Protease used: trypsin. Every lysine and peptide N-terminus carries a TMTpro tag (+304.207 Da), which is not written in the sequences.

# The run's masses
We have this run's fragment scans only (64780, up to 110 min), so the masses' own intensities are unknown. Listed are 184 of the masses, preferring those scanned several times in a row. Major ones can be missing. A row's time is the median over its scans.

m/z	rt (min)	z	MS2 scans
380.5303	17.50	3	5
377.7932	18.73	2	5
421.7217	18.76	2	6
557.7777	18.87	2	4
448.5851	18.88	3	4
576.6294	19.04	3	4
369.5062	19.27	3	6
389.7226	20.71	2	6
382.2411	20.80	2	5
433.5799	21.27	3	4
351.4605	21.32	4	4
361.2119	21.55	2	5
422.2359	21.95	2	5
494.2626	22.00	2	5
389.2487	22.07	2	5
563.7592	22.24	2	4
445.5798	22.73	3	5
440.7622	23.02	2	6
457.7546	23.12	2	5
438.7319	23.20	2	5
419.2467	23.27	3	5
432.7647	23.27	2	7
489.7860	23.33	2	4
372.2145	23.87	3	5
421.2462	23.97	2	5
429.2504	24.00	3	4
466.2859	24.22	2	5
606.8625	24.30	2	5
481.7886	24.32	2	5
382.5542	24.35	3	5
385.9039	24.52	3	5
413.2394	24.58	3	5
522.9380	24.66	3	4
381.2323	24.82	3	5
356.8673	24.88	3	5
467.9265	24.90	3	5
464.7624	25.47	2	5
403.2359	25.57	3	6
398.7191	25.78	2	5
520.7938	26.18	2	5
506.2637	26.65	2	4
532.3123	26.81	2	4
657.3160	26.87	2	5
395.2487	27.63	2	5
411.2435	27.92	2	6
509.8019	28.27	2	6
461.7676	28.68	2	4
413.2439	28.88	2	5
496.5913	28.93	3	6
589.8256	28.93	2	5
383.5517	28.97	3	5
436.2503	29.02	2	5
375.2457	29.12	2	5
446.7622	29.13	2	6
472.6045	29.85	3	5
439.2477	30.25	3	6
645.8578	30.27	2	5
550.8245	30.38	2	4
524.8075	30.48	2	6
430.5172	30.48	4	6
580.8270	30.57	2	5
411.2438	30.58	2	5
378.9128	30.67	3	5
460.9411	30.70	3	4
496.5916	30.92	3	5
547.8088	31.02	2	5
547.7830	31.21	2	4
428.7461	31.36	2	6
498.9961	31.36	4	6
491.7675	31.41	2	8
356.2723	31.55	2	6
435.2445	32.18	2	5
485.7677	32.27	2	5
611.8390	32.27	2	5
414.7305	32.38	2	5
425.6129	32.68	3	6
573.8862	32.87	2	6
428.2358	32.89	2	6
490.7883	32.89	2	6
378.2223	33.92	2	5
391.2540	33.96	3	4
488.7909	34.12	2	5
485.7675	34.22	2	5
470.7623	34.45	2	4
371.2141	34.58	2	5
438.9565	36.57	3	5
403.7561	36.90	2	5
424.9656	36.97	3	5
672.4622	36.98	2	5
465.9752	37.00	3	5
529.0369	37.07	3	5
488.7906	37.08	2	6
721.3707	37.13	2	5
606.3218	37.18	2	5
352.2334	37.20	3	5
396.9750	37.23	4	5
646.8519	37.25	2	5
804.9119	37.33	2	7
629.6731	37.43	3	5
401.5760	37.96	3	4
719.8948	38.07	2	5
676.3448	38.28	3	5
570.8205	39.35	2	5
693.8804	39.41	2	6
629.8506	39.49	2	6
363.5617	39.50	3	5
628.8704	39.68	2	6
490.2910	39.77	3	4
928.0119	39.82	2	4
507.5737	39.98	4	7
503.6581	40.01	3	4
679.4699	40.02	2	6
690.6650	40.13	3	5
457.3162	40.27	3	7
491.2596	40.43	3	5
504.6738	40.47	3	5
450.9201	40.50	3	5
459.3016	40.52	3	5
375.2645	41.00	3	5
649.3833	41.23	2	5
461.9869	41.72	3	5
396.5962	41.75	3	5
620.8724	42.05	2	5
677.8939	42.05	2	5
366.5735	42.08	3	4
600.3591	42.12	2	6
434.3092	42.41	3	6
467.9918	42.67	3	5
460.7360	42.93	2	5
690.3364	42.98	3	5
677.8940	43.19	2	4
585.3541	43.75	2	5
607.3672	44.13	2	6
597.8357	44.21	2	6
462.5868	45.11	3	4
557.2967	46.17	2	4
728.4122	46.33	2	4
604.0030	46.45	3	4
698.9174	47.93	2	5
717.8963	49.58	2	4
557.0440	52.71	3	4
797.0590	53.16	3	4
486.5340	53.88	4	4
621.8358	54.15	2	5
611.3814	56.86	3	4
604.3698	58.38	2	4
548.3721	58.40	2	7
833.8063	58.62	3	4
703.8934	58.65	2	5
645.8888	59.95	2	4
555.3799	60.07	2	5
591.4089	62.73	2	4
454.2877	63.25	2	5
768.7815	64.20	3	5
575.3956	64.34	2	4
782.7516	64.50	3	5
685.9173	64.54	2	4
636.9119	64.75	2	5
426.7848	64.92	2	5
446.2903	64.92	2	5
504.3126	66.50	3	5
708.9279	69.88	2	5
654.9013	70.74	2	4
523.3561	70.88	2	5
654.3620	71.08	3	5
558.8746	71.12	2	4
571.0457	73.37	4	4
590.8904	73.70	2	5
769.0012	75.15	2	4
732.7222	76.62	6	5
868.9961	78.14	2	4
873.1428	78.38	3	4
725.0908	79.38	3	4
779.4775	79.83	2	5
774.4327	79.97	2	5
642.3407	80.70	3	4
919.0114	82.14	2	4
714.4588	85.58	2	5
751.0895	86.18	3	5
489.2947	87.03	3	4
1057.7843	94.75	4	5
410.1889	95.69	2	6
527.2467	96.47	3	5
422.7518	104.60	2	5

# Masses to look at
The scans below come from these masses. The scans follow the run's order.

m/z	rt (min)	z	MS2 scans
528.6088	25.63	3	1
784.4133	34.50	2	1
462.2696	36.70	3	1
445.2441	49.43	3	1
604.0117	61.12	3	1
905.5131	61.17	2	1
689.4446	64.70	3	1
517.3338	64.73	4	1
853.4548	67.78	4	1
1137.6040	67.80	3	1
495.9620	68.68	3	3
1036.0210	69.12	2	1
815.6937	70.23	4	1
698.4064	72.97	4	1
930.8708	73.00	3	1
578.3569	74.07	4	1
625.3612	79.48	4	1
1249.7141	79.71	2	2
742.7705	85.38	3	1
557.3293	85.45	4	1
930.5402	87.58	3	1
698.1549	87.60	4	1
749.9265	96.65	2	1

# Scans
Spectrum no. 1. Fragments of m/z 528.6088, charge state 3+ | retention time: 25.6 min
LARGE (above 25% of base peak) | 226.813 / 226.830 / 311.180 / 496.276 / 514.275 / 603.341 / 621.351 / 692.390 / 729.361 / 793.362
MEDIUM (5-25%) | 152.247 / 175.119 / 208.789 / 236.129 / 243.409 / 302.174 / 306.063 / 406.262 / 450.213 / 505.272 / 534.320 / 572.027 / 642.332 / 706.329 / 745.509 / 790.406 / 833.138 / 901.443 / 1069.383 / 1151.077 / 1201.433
Labelled peaks:
* 175.119 = y1
* 406.262 = b1
* 450.213 = y3
* 514.275 = y4-CH4SO
* 534.320 = b2
* 603.341 = b3-H2O
* 621.351 = b3
* 642.332 = y5-CH4SO
* 692.390 = b4
* 706.329 = y5
* 729.361 = y6-CH4SO
* 793.362 = y6
Assignment: TQSAVSQQM(+15.99)QR
How sure: 99%

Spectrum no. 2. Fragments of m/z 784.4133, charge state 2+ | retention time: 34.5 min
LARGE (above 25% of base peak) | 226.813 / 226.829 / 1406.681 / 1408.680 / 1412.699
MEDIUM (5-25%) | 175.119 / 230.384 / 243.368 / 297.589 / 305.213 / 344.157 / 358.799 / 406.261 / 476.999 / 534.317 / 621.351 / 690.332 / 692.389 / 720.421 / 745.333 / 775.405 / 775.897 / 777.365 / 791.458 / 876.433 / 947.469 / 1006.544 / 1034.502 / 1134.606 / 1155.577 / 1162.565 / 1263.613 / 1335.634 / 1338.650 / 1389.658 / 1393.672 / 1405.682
Relative to scan 1, the neutral mass is about 15.99 Da lighter. Recurring here: that scan's b1, b2, b3, b4 and y1. Moved by the same mass: scan 1's y5 to 690.332, y6 to 777.365.
Labelled peaks:
* 175.119 = y1
* 305.213 = cleaved tag
* 344.157 = int. SQQ
* 406.261 = b1
* 534.317 = b2
* 621.351 = b3
* 690.332 = y5
* 692.389 = b4
* 775.405 = p-H2O^2+
* 775.897 = p-NH3^2+
* 777.365 = y6
* 791.458 = b5
* 876.433 = y7
* 947.469 = y8
* 1006.544 = b7
* 1034.502 = y9
* 1134.606 = b8
* 1162.565 = y10
Assignment: TQSAVSQQMQR
How sure: 99%

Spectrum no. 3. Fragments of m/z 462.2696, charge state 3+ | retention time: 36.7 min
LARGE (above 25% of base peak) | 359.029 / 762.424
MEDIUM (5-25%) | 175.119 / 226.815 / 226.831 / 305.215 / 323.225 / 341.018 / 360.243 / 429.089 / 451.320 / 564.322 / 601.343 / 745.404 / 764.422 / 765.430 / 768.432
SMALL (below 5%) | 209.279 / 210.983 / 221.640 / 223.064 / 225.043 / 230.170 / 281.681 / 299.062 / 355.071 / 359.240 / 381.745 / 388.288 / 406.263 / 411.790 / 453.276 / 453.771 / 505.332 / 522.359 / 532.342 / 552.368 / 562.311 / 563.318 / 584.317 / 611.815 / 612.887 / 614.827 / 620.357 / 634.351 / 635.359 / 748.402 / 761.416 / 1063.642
Labelled peaks: none
Assignment: no reliable match

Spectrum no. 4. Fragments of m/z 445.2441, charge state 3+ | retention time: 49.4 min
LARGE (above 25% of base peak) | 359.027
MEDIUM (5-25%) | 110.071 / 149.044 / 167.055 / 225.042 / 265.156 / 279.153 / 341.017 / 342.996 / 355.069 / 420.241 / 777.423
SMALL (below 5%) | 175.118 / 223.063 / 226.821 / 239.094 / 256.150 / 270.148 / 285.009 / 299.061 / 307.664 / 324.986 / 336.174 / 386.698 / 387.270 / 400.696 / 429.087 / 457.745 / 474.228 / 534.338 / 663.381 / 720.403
Labelled peaks:
* 110.071 = imm. H
* 175.118 = y1
* 270.148 = b2-H2O^2+
* 279.153 = b2^2+
* 307.664 = b3^2+
* 336.174 = b4^2+
* 387.270 = y3
* 400.696 = b5^2+
* 420.241 = b1
* 457.745 = y8^2+
* 474.228 = b6^2+
* 534.338 = y4
* 663.381 = y5
* 720.403 = y6
* 777.423 = y7
Assignment: N(+0.98)HGGEFVLR
How sure: 99%

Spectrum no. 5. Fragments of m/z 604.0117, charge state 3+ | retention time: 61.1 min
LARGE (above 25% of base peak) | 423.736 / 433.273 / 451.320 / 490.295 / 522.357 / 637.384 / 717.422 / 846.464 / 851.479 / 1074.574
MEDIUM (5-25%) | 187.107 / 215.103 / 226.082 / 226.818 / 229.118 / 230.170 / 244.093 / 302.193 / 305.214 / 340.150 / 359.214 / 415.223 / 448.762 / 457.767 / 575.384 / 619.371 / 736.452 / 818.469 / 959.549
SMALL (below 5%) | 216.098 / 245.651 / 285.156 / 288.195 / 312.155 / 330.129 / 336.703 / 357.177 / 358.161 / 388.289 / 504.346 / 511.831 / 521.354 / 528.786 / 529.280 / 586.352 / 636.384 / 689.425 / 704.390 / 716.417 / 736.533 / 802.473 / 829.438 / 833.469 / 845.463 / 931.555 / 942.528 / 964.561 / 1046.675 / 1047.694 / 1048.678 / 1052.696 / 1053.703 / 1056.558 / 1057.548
Labelled peaks:
* 187.107 = int. DV-CO
* 215.103 = int. DV
* 216.098 = int. NE-CO
* 226.082 = int. NE-H2O
* 229.118 = int. ID
* 244.093 = int. NE
* 285.156 = int. GLN
* 305.214 = cleaved tag
* 330.129 = int. DVD
* 340.150 = int. EID-H2O
* 357.177 = int. LNE
* 358.161 = int. EID
* 433.273 = b1
* 451.320 = y1
* 490.295 = b2
* 504.346 = y2-H2O
* 522.357 = y2
* 575.384 = a3
* 586.352 = b3-NH3
* 619.371 = y3-H2O
* 637.384 = y3
* 689.425 = a4
* 717.422 = b4
* 736.452 = y4
* 818.469 = a5
* 829.438 = b5-NH3
* 833.469 = y5-H2O
* 846.464 = b5
* 851.479 = y5
* 931.555 = a6
* 942.528 = b6-NH3
* 959.549 = b6
* 964.561 = y6
* 1056.558 = b7-H2O
* 1057.548 = b7-NH3
* 1074.574 = b7
Assignment: QGLNEIDVDAK
How sure: 99%

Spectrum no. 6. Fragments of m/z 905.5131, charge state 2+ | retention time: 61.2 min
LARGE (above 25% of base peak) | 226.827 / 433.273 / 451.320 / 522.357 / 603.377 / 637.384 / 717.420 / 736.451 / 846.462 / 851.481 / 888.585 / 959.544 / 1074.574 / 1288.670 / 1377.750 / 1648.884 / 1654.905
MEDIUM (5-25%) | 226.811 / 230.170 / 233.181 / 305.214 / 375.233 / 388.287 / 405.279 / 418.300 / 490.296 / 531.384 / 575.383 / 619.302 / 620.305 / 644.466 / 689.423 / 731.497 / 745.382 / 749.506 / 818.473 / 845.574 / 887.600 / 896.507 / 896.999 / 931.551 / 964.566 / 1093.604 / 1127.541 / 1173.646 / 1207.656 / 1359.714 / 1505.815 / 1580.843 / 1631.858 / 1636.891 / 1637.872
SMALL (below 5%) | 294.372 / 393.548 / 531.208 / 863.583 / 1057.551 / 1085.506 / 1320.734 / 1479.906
The same neutral mass as scan 5, at another charge and at about the same time. Shared peaks include that scan's b6, b7, y1, y2, y3, y4, y5 and y6.
Labelled peaks:
* 305.214 = cleaved tag
* 405.279 = a1
* 433.273 = b1
* 451.320 = y1
* 490.296 = b2
* 522.357 = y2
* 575.383 = a3
* 603.377 = b3
* 637.384 = y3
* 689.423 = a4
* 717.420 = b4
* 736.451 = y4
* 818.473 = a5
* 846.462 = b5
* 851.481 = y5
* 896.507 = p-H2O^2+
* 896.999 = p-NH3^2+
* 931.551 = a6
* 959.544 = b6
* 964.566 = y6
* 1057.551 = b7-NH3
* 1074.574 = b7
* 1093.604 = y7
* 1173.646 = b8
* 1207.656 = y8
* 1288.670 = b9
* 1320.734 = y9
* 1359.714 = b10
* 1377.750 = y10
Assignment: QGLNEIDVDAK
How sure: 99%

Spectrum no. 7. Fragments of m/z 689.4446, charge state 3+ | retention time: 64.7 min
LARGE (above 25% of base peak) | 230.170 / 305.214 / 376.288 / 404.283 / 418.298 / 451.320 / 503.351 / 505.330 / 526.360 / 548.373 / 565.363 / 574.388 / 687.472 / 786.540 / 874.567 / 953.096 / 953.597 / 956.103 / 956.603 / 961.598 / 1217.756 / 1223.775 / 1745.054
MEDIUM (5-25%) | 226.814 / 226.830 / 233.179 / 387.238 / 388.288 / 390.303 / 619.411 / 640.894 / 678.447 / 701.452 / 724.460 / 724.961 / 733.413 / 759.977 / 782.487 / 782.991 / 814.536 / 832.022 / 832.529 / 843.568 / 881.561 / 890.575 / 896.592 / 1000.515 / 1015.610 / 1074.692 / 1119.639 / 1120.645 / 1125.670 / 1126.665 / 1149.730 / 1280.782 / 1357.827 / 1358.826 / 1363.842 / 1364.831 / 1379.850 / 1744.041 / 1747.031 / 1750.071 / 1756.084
Labelled peaks:
* 305.214 = cleaved tag
* 376.288 = a1
* 404.283 = b1
* 451.320 = y1
* 503.351 = b2
* 526.360 = y4^2+
* 548.373 = y2
* 574.388 = b3
* 619.411 = y3
* 640.894 = y7^2+
* 687.472 = b4
* 724.460 = b9^2+
* 724.961 = b9^2+ isotope
* 759.977 = b10^2+
* 782.487 = y10^2+
* 782.991 = y10^2+ isotope
* 786.540 = b5
* 832.022 = y11^2+
* 832.529 = y11^2+ isotope
* 843.568 = b6
* 1015.610 = b8
* 1280.782 = y7
* 1379.850 = y8
Assignment: VVAIVGGDKAPK
How sure: 99%
Probably mixed in: LSPVLNK, 2+, precursor 689.95. Ions: b2 505.330, y2 565.363, y3 678.447, b4 701.452, b5 814.536, y5 874.567, y6 961.598

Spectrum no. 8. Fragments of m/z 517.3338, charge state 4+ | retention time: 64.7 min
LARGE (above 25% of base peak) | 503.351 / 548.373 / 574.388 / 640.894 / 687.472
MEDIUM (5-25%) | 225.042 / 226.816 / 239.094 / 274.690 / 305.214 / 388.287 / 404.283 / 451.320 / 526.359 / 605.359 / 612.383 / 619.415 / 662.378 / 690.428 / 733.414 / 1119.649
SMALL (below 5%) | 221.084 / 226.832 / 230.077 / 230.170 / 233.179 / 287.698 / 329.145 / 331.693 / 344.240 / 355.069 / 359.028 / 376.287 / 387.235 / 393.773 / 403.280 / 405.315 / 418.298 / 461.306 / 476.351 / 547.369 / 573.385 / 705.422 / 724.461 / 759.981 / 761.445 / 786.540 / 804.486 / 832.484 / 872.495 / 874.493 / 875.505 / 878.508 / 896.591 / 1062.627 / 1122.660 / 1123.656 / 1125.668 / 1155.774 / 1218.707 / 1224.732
The same neutral mass as scan 7, at another charge and at about the same time. The peaks in common include scan 7's b5, b9^2+, b10^2+, y1, y2, y3, y4^2+ and y7^2+.
Labelled peaks:
* 230.077 = int. GGD
* 274.690 = y2^2+
* 305.214 = cleaved tag
* 329.145 = int. VGGD
* 376.287 = a1
* 404.283 = b1
* 451.320 = y1
* 503.351 = b2
* 526.359 = y4^2+
* 548.373 = y2
* 574.388 = b3
* 605.359 = int. GDK
* 612.383 = y6^2+
* 619.415 = y3
* 640.894 = y7^2+
* 662.378 = int. GGDK
* 687.472 = b4
* 690.428 = y8^2+
* 724.461 = b9^2+
* 759.981 = b10^2+
* 786.540 = b5
Assignment: VVAIVGGDKAPK
How sure: 99%

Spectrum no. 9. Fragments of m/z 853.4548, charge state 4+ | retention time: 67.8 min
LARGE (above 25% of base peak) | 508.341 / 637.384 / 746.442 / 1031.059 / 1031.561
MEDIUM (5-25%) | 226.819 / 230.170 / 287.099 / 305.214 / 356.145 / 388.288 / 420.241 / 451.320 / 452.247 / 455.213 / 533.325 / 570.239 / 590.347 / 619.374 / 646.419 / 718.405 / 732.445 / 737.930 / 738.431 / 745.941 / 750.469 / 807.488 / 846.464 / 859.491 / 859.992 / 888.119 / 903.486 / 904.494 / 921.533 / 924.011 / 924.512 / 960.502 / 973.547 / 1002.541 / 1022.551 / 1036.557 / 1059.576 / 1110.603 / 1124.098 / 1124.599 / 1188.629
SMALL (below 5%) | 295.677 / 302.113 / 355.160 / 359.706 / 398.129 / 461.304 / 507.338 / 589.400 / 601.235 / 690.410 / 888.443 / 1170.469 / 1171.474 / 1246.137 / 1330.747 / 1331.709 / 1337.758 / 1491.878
Labelled peaks:
* 287.099 = int. DNG
* 302.113 = int. DW
* 305.214 = cleaved tag
* 356.145 = int. PEE
* 420.241 = b1
* 451.320 = y1
* 455.213 = int. PEEV
* 508.341 = y2
* 533.325 = b2
* 570.239 = int. PEEVD
* 589.400 = int. GVK
* 590.347 = b3
* 619.374 = y3-H2O
* 637.384 = y3
* 646.419 = int. GGVK
* 690.410 = a4
* 718.405 = b4
* 737.930 = b9-NH3^2+
* 738.431 = b9-NH3^2+ isotope
* 746.442 = b9^2+
* 750.469 = y4
* 807.488 = y5
* 846.464 = b5
* 859.491 = b11^2+
* 859.992 = b11^2+ isotope
* 903.486 = b6
* 904.494 = b6 isotope
* 921.533 = y6
* 924.011 = b12^2+
* 924.512 = b12^2+ isotope
* 960.502 = b7
* 973.547 = b13^2+
* 1022.551 = b14-NH3^2+
* 1031.059 = b14^2+
* 1031.561 = b14^2+ isotope
* 1036.557 = y7
* 1059.576 = b8
* 1124.098 = b15^2+
* 1124.599 = b15^2+ isotope
* 1491.878 = b9
Assignment: DLGQQGGVKPEEVDWQDNGLEGK
How sure: 99%

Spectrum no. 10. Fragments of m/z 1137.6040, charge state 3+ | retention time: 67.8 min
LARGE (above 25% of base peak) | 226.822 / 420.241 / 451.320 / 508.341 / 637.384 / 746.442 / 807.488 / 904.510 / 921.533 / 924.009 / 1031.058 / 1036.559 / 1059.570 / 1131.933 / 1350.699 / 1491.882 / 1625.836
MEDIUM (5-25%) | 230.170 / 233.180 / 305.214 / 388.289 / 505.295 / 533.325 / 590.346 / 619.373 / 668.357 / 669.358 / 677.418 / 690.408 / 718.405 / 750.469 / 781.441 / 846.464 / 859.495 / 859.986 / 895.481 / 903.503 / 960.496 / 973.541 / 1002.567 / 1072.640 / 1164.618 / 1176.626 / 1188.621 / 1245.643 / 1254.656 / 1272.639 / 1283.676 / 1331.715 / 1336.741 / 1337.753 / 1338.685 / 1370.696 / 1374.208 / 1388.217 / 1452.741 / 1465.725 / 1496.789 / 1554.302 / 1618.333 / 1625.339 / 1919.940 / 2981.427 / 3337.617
The same neutral mass as scan 9, at another charge and at about the same time. Shared peaks include that scan's b14^2+, y1, y2, y3, y4, y5, y6 and y7.
Labelled peaks:
* 305.214 = cleaved tag
* 420.241 = b1
* 451.320 = y1
* 508.341 = y2
* 533.325 = b2
* 590.346 = b3
* 619.373 = y3-H2O
* 637.384 = y3
* 690.408 = a4
* 718.405 = b4
* 746.442 = b9^2+
* 750.469 = y4
* 807.488 = y5
* 846.464 = b5
* 859.495 = b11^2+
* 904.510 = y6-NH3
* 921.533 = y6
* 924.009 = b12^2+
* 960.496 = b7
* 973.541 = b13^2+
* 1031.058 = b14^2+
* 1036.559 = y7
* 1059.570 = b8
* 1131.933 = p-NH3^3+
* 1164.618 = y8
* 1176.626 = y15^2+
* 1245.643 = b17^2+
* 1254.656 = y17^2+
* 1338.685 = y19-NH3^2+
* 1350.699 = y9
* 1465.725 = y10
* 1491.882 = b9
* 1919.940 = y14
Assignment: DLGQQGGVKPEEVDWQDNGLEGK
How sure: 99%
Probably mixed in: AEYINPDYVPEPEK, 2+, precursor 1136.60. Ions: b2 505.295, b3 668.357, y3 677.418, b4 781.441, b5 895.481

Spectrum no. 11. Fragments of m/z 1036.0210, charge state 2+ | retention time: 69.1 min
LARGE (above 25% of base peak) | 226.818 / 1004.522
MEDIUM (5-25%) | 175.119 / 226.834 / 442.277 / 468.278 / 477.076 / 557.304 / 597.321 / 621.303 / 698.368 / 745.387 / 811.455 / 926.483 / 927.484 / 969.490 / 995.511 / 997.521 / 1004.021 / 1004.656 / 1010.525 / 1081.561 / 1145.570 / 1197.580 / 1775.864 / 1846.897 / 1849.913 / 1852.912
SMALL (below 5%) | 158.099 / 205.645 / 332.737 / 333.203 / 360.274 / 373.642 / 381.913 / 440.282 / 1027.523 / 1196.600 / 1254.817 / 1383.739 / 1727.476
Labelled peaks:
* 175.119 = y1
* 440.282 = a1
* 442.277 = y4-CH4SO
* 468.278 = b1
* 557.304 = y5-CH4SO
* 597.321 = b2
* 621.303 = y5
* 698.368 = b3
* 811.455 = b4
* 926.483 = b5
* 927.484 = b5 isotope
* 997.521 = b6
* 1004.021 = p-CH4SO^2+
* 1010.525 = y9-CH4SO
* 1027.523 = p-NH3^2+
* 1081.561 = y10-CH4SO
* 1145.570 = y10
* 1196.600 = y11-CH4SO
Assignment: YETIDAPQIDDLM(+15.99)AR
How sure: 99%

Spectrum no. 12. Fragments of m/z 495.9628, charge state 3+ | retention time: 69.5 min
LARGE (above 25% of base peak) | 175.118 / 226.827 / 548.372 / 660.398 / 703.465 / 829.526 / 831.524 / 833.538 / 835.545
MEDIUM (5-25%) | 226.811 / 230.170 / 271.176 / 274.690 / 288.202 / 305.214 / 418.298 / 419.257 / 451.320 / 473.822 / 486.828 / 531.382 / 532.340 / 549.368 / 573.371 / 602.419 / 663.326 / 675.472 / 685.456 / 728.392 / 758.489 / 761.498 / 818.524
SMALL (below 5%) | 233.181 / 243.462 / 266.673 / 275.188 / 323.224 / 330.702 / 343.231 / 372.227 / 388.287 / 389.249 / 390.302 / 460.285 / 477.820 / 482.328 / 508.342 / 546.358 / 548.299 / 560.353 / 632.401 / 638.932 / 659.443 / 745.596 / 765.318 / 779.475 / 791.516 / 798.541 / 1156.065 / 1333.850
Labelled peaks:
* 274.690 = y2^2+
* 305.214 = cleaved tag
* 419.257 = b1
* 451.320 = y1
* 532.340 = b2
* 548.372 = y2
* 632.401 = a3
* 660.398 = b3
Assignment: NLQFMPK
How sure: 85%

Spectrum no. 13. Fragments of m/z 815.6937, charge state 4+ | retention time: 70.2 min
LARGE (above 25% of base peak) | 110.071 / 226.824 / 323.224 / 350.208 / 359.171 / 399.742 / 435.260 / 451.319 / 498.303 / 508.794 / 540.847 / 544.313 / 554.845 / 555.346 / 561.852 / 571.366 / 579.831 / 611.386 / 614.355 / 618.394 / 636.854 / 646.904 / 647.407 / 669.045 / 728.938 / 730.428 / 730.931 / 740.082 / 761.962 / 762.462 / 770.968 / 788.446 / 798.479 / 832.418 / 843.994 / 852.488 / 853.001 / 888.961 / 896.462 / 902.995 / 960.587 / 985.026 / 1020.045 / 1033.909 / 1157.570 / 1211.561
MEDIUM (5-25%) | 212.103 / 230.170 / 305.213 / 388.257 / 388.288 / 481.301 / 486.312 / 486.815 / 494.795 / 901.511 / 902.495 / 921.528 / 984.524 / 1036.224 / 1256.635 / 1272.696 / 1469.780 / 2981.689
Labelled peaks:
* 110.071 = imm. H
* 305.213 = cleaved tag
* 451.319 = y1
* 486.312 = b3^2+
* 486.815 = b3^2+ isotope
* 571.366 = b5^2+
* 614.355 = b11^3+
* 761.962 = b9-H2O^2+
* 762.462 = b9-NH3^2+
* 770.968 = b9^2+
* 843.994 = b10-NH3^2+
* 852.488 = b10^2+
* 896.462 = y5
* 1157.570 = y7
* 1256.635 = y8
Assignment: KAYLGLQGTYHYVNFSDENK
How sure: 75%
Other possibilities: KAYLGIQGTYHYVNFSDENK (confidence 15%)
Leucine and isoleucine cannot be told apart here.

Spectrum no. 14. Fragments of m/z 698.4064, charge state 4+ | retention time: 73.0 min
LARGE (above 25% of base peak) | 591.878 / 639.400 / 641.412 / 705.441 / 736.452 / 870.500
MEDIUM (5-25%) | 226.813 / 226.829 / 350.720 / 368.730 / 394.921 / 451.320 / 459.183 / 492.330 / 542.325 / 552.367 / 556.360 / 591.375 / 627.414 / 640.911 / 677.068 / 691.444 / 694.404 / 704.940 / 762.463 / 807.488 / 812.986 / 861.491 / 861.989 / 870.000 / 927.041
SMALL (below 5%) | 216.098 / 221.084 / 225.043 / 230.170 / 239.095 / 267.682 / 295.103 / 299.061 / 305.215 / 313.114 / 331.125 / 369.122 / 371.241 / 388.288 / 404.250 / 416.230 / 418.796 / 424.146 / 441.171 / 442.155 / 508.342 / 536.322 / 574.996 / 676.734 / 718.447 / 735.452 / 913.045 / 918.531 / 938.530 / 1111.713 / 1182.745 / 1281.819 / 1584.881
Labelled peaks:
* 216.098 = int. NT
* 267.682 = y2-H2O^2+
* 305.215 = cleaved tag
* 313.114 = int. NTD-H2O
* 331.125 = int. NTD
* 368.730 = y4^2+
* 404.250 = y5^2+
* 418.796 = b2^2+
* 451.320 = y1
* 459.183 = int. QNTD
* 492.330 = b3^2+
* 552.367 = y2
* 556.360 = b4^2+
* 591.878 = b5^2+
* 639.400 = y3
* 641.412 = b6^2+
* 705.441 = b7^2+
* 718.447 = y4-H2O
* 736.452 = y4
* 762.463 = b8^2+
* 807.488 = y5
* 812.986 = b9^2+
* 861.491 = b10-H2O^2+
* 861.989 = b10-NH3^2+
* 870.500 = b10^2+
* 918.531 = b11-NH3^2+
* 927.041 = b11^2+
* 938.530 = y6
* 1111.713 = b4
* 1182.745 = b5
* 1281.819 = b6
Assignment: KVFQAVQNTDLMAPSTK
How sure: 99%

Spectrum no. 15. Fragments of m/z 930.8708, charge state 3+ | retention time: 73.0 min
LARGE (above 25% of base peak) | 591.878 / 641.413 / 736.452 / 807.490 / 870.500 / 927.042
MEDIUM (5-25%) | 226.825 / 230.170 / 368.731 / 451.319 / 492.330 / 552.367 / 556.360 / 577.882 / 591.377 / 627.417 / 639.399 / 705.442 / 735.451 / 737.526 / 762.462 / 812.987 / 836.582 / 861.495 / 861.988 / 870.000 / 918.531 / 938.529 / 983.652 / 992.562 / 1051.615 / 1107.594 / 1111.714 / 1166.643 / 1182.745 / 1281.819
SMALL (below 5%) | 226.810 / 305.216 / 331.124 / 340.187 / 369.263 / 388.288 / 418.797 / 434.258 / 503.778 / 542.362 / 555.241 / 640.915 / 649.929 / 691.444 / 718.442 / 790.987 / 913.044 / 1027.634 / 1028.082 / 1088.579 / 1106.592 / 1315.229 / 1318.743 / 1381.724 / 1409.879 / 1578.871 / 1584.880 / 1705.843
Same neutral mass as scan 14, at another charge and at about the same time. Shared peaks include scan 14's b11^2+, y1, y2, y3, y4, y4^2+, y5 and y6.
Labelled peaks:
* 305.216 = cleaved tag
* 331.124 = int. NTD
* 368.731 = y4^2+
* 369.263 = b1^2+
* 418.797 = b2^2+
* 451.319 = y1
* 492.330 = b3^2+
* 552.367 = y2
* 556.360 = b4^2+
* 591.878 = b5^2+
* 639.399 = y3
* 641.413 = b6^2+
* 705.442 = b7^2+
* 718.442 = y4-H2O
* 736.452 = y4
* 762.462 = b8^2+
* 807.490 = y5
* 812.987 = b9^2+
* 836.582 = b2
* 861.495 = b10-H2O^2+
* 861.988 = b10-NH3^2+
* 870.500 = b10^2+
* 918.531 = b11-NH3^2+
* 927.042 = b11^2+
* 938.529 = y6
* 983.652 = b3
* 992.562 = b12^2+
* 1028.082 = b13^2+
* 1051.615 = y7
* 1111.714 = b4
* 1166.643 = y8
* 1182.745 = b5
* 1281.819 = b6
* 1381.724 = y10
* 1409.879 = b7
Assignment: KVFQAVQNTDLMAPSTK
How sure: 99%

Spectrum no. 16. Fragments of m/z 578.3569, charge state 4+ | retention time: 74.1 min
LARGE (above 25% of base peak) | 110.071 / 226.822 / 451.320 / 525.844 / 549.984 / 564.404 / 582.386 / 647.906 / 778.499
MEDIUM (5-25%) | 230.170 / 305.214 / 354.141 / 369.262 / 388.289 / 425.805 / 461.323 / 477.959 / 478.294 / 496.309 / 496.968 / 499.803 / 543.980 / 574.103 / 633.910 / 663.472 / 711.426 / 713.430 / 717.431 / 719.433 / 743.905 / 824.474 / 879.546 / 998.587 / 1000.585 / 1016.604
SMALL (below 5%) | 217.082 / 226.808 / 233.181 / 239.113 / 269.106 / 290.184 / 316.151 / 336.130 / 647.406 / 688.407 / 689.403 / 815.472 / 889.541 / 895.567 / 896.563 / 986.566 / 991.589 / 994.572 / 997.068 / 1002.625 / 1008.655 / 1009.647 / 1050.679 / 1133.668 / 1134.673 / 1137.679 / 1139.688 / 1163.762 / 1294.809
Labelled peaks:
* 110.071 = imm. H
* 217.082 = int. TD
* 239.113 = int. HT
* 269.106 = int. MH
* 305.214 = cleaved tag
* 316.151 = int. TDV
* 336.130 = int. HTD-H2O
* 354.141 = int. HTD
* 369.262 = b1^2+
* 425.805 = b2^2+
* 451.320 = y1
* 461.323 = b3^2+
* 477.959 = b7^3+
* 478.294 = b7^3+ isotope
* 499.803 = y6-H2O^2+
* 525.844 = b4^2+
* 549.984 = b9^3+
* 564.404 = y2
* 574.103 = p-NH3^4+
* 582.386 = b5^2+
* 647.906 = b6^2+
* 663.472 = y3
* 778.499 = y4
* 815.472 = b9-H2O^2+
* 824.474 = b9^2+
* 879.546 = y5
* 998.587 = y6-H2O
* 1016.604 = y6
* 1050.679 = b4
* 1163.762 = b5
* 1294.809 = b6
Assignment: KIAEIMHTDVLK
How sure: 99%

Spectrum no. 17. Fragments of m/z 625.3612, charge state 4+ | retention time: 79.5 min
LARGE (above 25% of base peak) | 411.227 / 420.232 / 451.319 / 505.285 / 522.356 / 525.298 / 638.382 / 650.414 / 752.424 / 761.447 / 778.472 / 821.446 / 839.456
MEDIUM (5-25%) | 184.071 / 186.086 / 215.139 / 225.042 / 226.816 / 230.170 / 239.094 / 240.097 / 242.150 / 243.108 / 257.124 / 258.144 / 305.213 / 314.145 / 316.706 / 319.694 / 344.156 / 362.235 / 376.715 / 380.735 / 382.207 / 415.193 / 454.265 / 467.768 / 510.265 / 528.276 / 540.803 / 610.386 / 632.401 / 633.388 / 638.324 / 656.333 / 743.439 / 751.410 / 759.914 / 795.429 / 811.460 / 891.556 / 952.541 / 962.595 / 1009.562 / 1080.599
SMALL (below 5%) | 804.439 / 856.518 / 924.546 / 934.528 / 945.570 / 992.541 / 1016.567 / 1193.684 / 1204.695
Labelled peaks:
* 186.086 = int. GQ
* 215.139 = int. LT
* 242.150 = int. LQ
* 243.108 = int. GGQ
* 257.124 = int. QQ
* 258.144 = int. SLG
* 305.213 = cleaved tag
* 314.145 = int. GGQA
* 344.156 = int. TGGQ
* 362.235 = b1
* 451.319 = y1
* 522.356 = y2
* 525.298 = b2
* 610.386 = a3
* 632.401 = y3-H2O
* 633.388 = y3-NH3
* 638.382 = b3
* 650.414 = y3
* 752.424 = b4
* 761.447 = y4-NH3
* 778.472 = y4
* 811.460 = a5
* 821.446 = b5-H2O
* 839.456 = b5
* 891.556 = y5
* 924.546 = a6
* 934.528 = b6-H2O
* 945.570 = y6-NH3
* 952.541 = b6
* 962.595 = y6
* 992.541 = b7-NH3
* 1009.562 = b7
* 1080.599 = b8
* 1193.684 = b9
* 1204.695 = y9
Assignment: GYINSLGALTGGQALQQAK
How sure: 99%

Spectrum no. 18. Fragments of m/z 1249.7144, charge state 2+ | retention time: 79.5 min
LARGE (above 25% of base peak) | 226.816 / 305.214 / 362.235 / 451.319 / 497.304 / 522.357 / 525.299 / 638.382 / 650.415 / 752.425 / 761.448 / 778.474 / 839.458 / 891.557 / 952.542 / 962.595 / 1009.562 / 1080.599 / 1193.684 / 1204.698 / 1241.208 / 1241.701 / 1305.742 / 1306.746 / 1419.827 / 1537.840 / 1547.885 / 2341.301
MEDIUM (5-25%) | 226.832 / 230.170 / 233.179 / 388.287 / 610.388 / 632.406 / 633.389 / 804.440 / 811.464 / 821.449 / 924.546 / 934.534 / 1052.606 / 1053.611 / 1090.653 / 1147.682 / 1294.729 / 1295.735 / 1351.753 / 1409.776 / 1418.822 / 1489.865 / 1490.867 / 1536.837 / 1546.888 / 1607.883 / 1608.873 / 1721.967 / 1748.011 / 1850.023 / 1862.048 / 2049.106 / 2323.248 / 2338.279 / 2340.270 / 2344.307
Same neutral mass as scan 17, at another charge and at about the same time. Recurring here: that scan's b9, y1, y2, y3, y4, y5, y6 and y9.
Labelled peaks:
* 305.214 = cleaved tag
* 362.235 = b1
* 451.319 = y1
* 497.304 = a2
* 522.357 = y2
* 525.299 = b2
* 610.388 = a3
* 632.406 = y3-H2O
* 633.389 = y3-NH3
* 638.382 = b3
* 650.415 = y3
* 752.425 = b4
* 761.448 = y4-NH3
* 778.474 = y4
* 811.464 = a5
* 821.449 = b5-H2O
* 839.458 = b5
* 891.557 = y5
* 924.546 = a6
* 934.534 = b6-H2O
* 952.542 = b6
* 962.595 = y6
* 1009.562 = b7
* 1052.606 = a8
* 1053.611 = a8 isotope
* 1080.599 = b8
* 1090.653 = y7
* 1147.682 = y8
* 1193.684 = b9
* 1204.698 = y9
* 1241.208 = p-NH3^2+
* 1241.701 = p-NH3^2+ isotope
* 1294.729 = b10
* 1295.735 = b10 isotope
* 1305.742 = y10
* 1306.746 = y10 isotope
* 1351.753 = b11
* 1418.822 = y11
* 1419.827 = y11 isotope
* 1489.865 = y12
* 1490.867 = y12 isotope
* 1536.837 = b13
* 1546.888 = y13
* 1547.885 = y13 isotope
* 1607.883 = b14
* 1608.873 = b14 isotope
Assignment: GYINSLGALTGGQALQQAK
How sure: 99%

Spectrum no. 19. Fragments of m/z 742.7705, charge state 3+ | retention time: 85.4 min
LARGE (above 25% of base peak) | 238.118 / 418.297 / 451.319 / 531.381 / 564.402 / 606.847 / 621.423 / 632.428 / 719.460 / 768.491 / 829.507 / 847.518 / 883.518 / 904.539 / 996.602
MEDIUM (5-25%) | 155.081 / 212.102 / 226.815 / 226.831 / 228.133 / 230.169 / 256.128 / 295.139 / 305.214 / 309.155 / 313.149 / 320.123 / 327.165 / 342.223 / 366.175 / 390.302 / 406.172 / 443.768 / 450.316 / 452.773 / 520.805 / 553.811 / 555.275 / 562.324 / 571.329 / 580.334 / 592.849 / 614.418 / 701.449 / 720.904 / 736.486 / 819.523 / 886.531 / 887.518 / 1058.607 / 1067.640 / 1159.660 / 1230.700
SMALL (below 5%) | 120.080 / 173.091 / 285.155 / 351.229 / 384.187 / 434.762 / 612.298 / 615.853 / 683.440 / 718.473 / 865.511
Labelled peaks:
* 120.080 = imm. F
* 155.081 = int. GP
* 173.091 = int. TA
* 212.102 = int. GPG
* 238.118 = int. PGT-H2O
* 256.128 = int. PGT
* 305.214 = cleaved tag
* 313.149 = int. GPGT
* 320.123 = int. DFG
* 327.165 = int. PGTA
* 390.302 = a1
* 418.297 = b1
* 451.319 = y1
* 531.381 = b2
* 555.275 = int. PGTAID
* 564.402 = y2
* 614.418 = b3-H2O
* 621.423 = y3
* 632.428 = b3
* 701.449 = b4-H2O
* 719.460 = b4
* 768.491 = y4
* 819.523 = a5
* 829.507 = b5-H2O
* 847.518 = b5
* 865.511 = y5-H2O
* 883.518 = y5
* 886.531 = b6-H2O
* 887.518 = b6-NH3
* 904.539 = b6
* 996.602 = y6
* 1058.607 = b8
* 1067.640 = y7
* 1159.660 = b9
* 1230.700 = b10
Assignment: LLTSQGPGTAIDFGLK
How sure: 99%

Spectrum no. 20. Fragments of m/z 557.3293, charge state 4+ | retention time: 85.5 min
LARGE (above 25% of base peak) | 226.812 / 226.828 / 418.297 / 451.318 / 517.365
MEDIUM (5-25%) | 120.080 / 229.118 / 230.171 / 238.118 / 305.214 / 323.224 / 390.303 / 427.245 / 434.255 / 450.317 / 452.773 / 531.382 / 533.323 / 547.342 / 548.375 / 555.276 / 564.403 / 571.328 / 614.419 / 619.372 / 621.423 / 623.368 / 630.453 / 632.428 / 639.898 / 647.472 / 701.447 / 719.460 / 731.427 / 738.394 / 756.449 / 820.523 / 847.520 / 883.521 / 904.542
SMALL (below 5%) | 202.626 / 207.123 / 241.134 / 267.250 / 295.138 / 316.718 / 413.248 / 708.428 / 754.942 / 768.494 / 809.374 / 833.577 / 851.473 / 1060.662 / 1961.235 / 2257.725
The same neutral mass as scan 19, in a different charge state and at about the same time. Recurring here: that scan's b4, b5, b6, y1, y2, y3, y4 and y5.
Labelled peaks:
* 120.080 = imm. F
* 305.214 = cleaved tag
* 390.303 = a1
* 418.297 = b1
* 451.318 = y1
* 531.382 = b2
* 555.276 = int. PGTAID
* 564.403 = y2
* 614.419 = b3-H2O
* 621.423 = y3
* 632.428 = b3
* 701.447 = b4-H2O
* 719.460 = b4
* 768.494 = y4
* 847.520 = b5
* 883.521 = y5
* 904.542 = b6
Assignment: LLTSQGPGTAIDFGLK
How sure: 99%

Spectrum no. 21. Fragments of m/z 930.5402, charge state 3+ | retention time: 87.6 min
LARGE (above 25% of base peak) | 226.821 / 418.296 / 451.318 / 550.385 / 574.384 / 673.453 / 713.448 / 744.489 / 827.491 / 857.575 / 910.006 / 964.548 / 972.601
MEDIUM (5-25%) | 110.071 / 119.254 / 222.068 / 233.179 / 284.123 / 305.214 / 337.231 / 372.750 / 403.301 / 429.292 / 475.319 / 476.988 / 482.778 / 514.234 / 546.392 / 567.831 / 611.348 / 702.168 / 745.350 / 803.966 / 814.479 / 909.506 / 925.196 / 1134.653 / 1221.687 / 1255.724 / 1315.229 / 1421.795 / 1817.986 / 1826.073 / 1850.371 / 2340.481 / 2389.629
Labelled peaks:
* 110.071 = imm. H
* 284.123 = int. PDA
* 305.214 = cleaved tag
* 418.296 = b1
* 451.318 = y1
* 475.319 = b2
* 482.778 = y5^2+
* 546.392 = a3
* 550.385 = y2
* 567.831 = y7^2+
* 574.384 = b3
* 611.348 = y8^2+
* 673.453 = b4
* 713.448 = y3
* 744.489 = b5
* 827.491 = y4
* 857.575 = b6
* 909.506 = y14^2+
* 910.006 = y14^2+ isotope
* 964.548 = y5
* 972.601 = b7
* 1134.653 = y7
* 1221.687 = y8
* 1255.724 = b10
* 1421.795 = y10
* 1817.986 = y14
Assignment: LGVVALDPDALSISGLHNYVK
How sure: 99%

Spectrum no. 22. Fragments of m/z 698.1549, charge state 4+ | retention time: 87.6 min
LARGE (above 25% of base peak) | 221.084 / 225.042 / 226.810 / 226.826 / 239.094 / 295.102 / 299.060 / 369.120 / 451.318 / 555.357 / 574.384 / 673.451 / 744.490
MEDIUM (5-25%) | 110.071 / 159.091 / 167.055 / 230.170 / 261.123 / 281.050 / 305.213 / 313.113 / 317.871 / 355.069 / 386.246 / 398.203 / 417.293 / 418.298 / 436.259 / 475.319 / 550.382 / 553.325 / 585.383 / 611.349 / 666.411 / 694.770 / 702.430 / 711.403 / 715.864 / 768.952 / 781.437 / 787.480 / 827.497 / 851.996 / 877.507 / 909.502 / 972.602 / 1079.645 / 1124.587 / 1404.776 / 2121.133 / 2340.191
Same neutral mass as scan 21, at another charge and at about the same time. Recurring here: that scan's b4, b5, b7, y1, y2, y4, y8^2+ and y14^2+.
Labelled peaks:
* 110.071 = imm. H
* 305.213 = cleaved tag
* 418.298 = b1
* 451.318 = y1
* 475.319 = b2
* 550.382 = y2
* 574.384 = b3
* 611.349 = y8^2+
* 673.451 = b4
* 711.403 = y10^2+
* 744.490 = b5
* 827.497 = y4
* 909.502 = y14^2+
* 972.602 = b7
* 1404.776 = y10-NH3
Assignment: LGVVALDPDALSISGLHNYVK
How sure: 99%

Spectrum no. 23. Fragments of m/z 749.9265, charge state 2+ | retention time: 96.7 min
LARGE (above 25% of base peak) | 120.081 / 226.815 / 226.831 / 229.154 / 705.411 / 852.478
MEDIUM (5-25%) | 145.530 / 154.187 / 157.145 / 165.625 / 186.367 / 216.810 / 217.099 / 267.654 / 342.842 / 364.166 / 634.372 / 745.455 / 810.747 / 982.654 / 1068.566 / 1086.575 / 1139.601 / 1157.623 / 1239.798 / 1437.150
Labelled peaks:
* 120.081 = imm. F
* 229.154 = y2
* 634.372 = b3
* 705.411 = b4
* 852.478 = b5
* 1068.566 = b7-H2O
* 1086.575 = b7
* 1139.601 = b8-H2O
* 1157.623 = b8
Assignment: VTEAFFSALPL
How sure: 99%

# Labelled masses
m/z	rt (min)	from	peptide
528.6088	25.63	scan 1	TQSAVSQQM(+15.99)QR
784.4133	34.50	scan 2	TQSAVSQQMQR
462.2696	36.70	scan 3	unknown
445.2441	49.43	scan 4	N(+0.98)HGGEFVLR
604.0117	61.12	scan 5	QGLNEIDVDAK
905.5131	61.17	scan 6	QGLNEIDVDAK
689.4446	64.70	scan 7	VVAIVGGDKAPK
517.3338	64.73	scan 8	VVAIVGGDKAPK
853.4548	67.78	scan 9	DLGQQGGVKPEEVDWQDNGLEGK
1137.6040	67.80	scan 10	DLGQQGGVKPEEVDWQDNGLEGK
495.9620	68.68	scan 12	NLQFMPK
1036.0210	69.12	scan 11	YETIDAPQIDDLM(+15.99)AR
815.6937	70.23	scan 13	KAYLGLQGTYHYVNFSDENK (I or L uncertain)
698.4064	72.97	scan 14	KVFQAVQNTDLMAPSTK
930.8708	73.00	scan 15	KVFQAVQNTDLMAPSTK
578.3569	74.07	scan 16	KIAEIMHTDVLK
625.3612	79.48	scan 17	GYINSLGALTGGQALQQAK
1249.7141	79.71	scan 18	GYINSLGALTGGQALQQAK
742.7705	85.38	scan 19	LLTSQGPGTAIDFGLK
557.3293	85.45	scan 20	LLTSQGPGTAIDFGLK
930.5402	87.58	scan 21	LGVVALDPDALSISGLHNYVK
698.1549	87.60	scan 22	LGVVALDPDALSISGLHNYVK
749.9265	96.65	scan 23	VTEAFFSALPL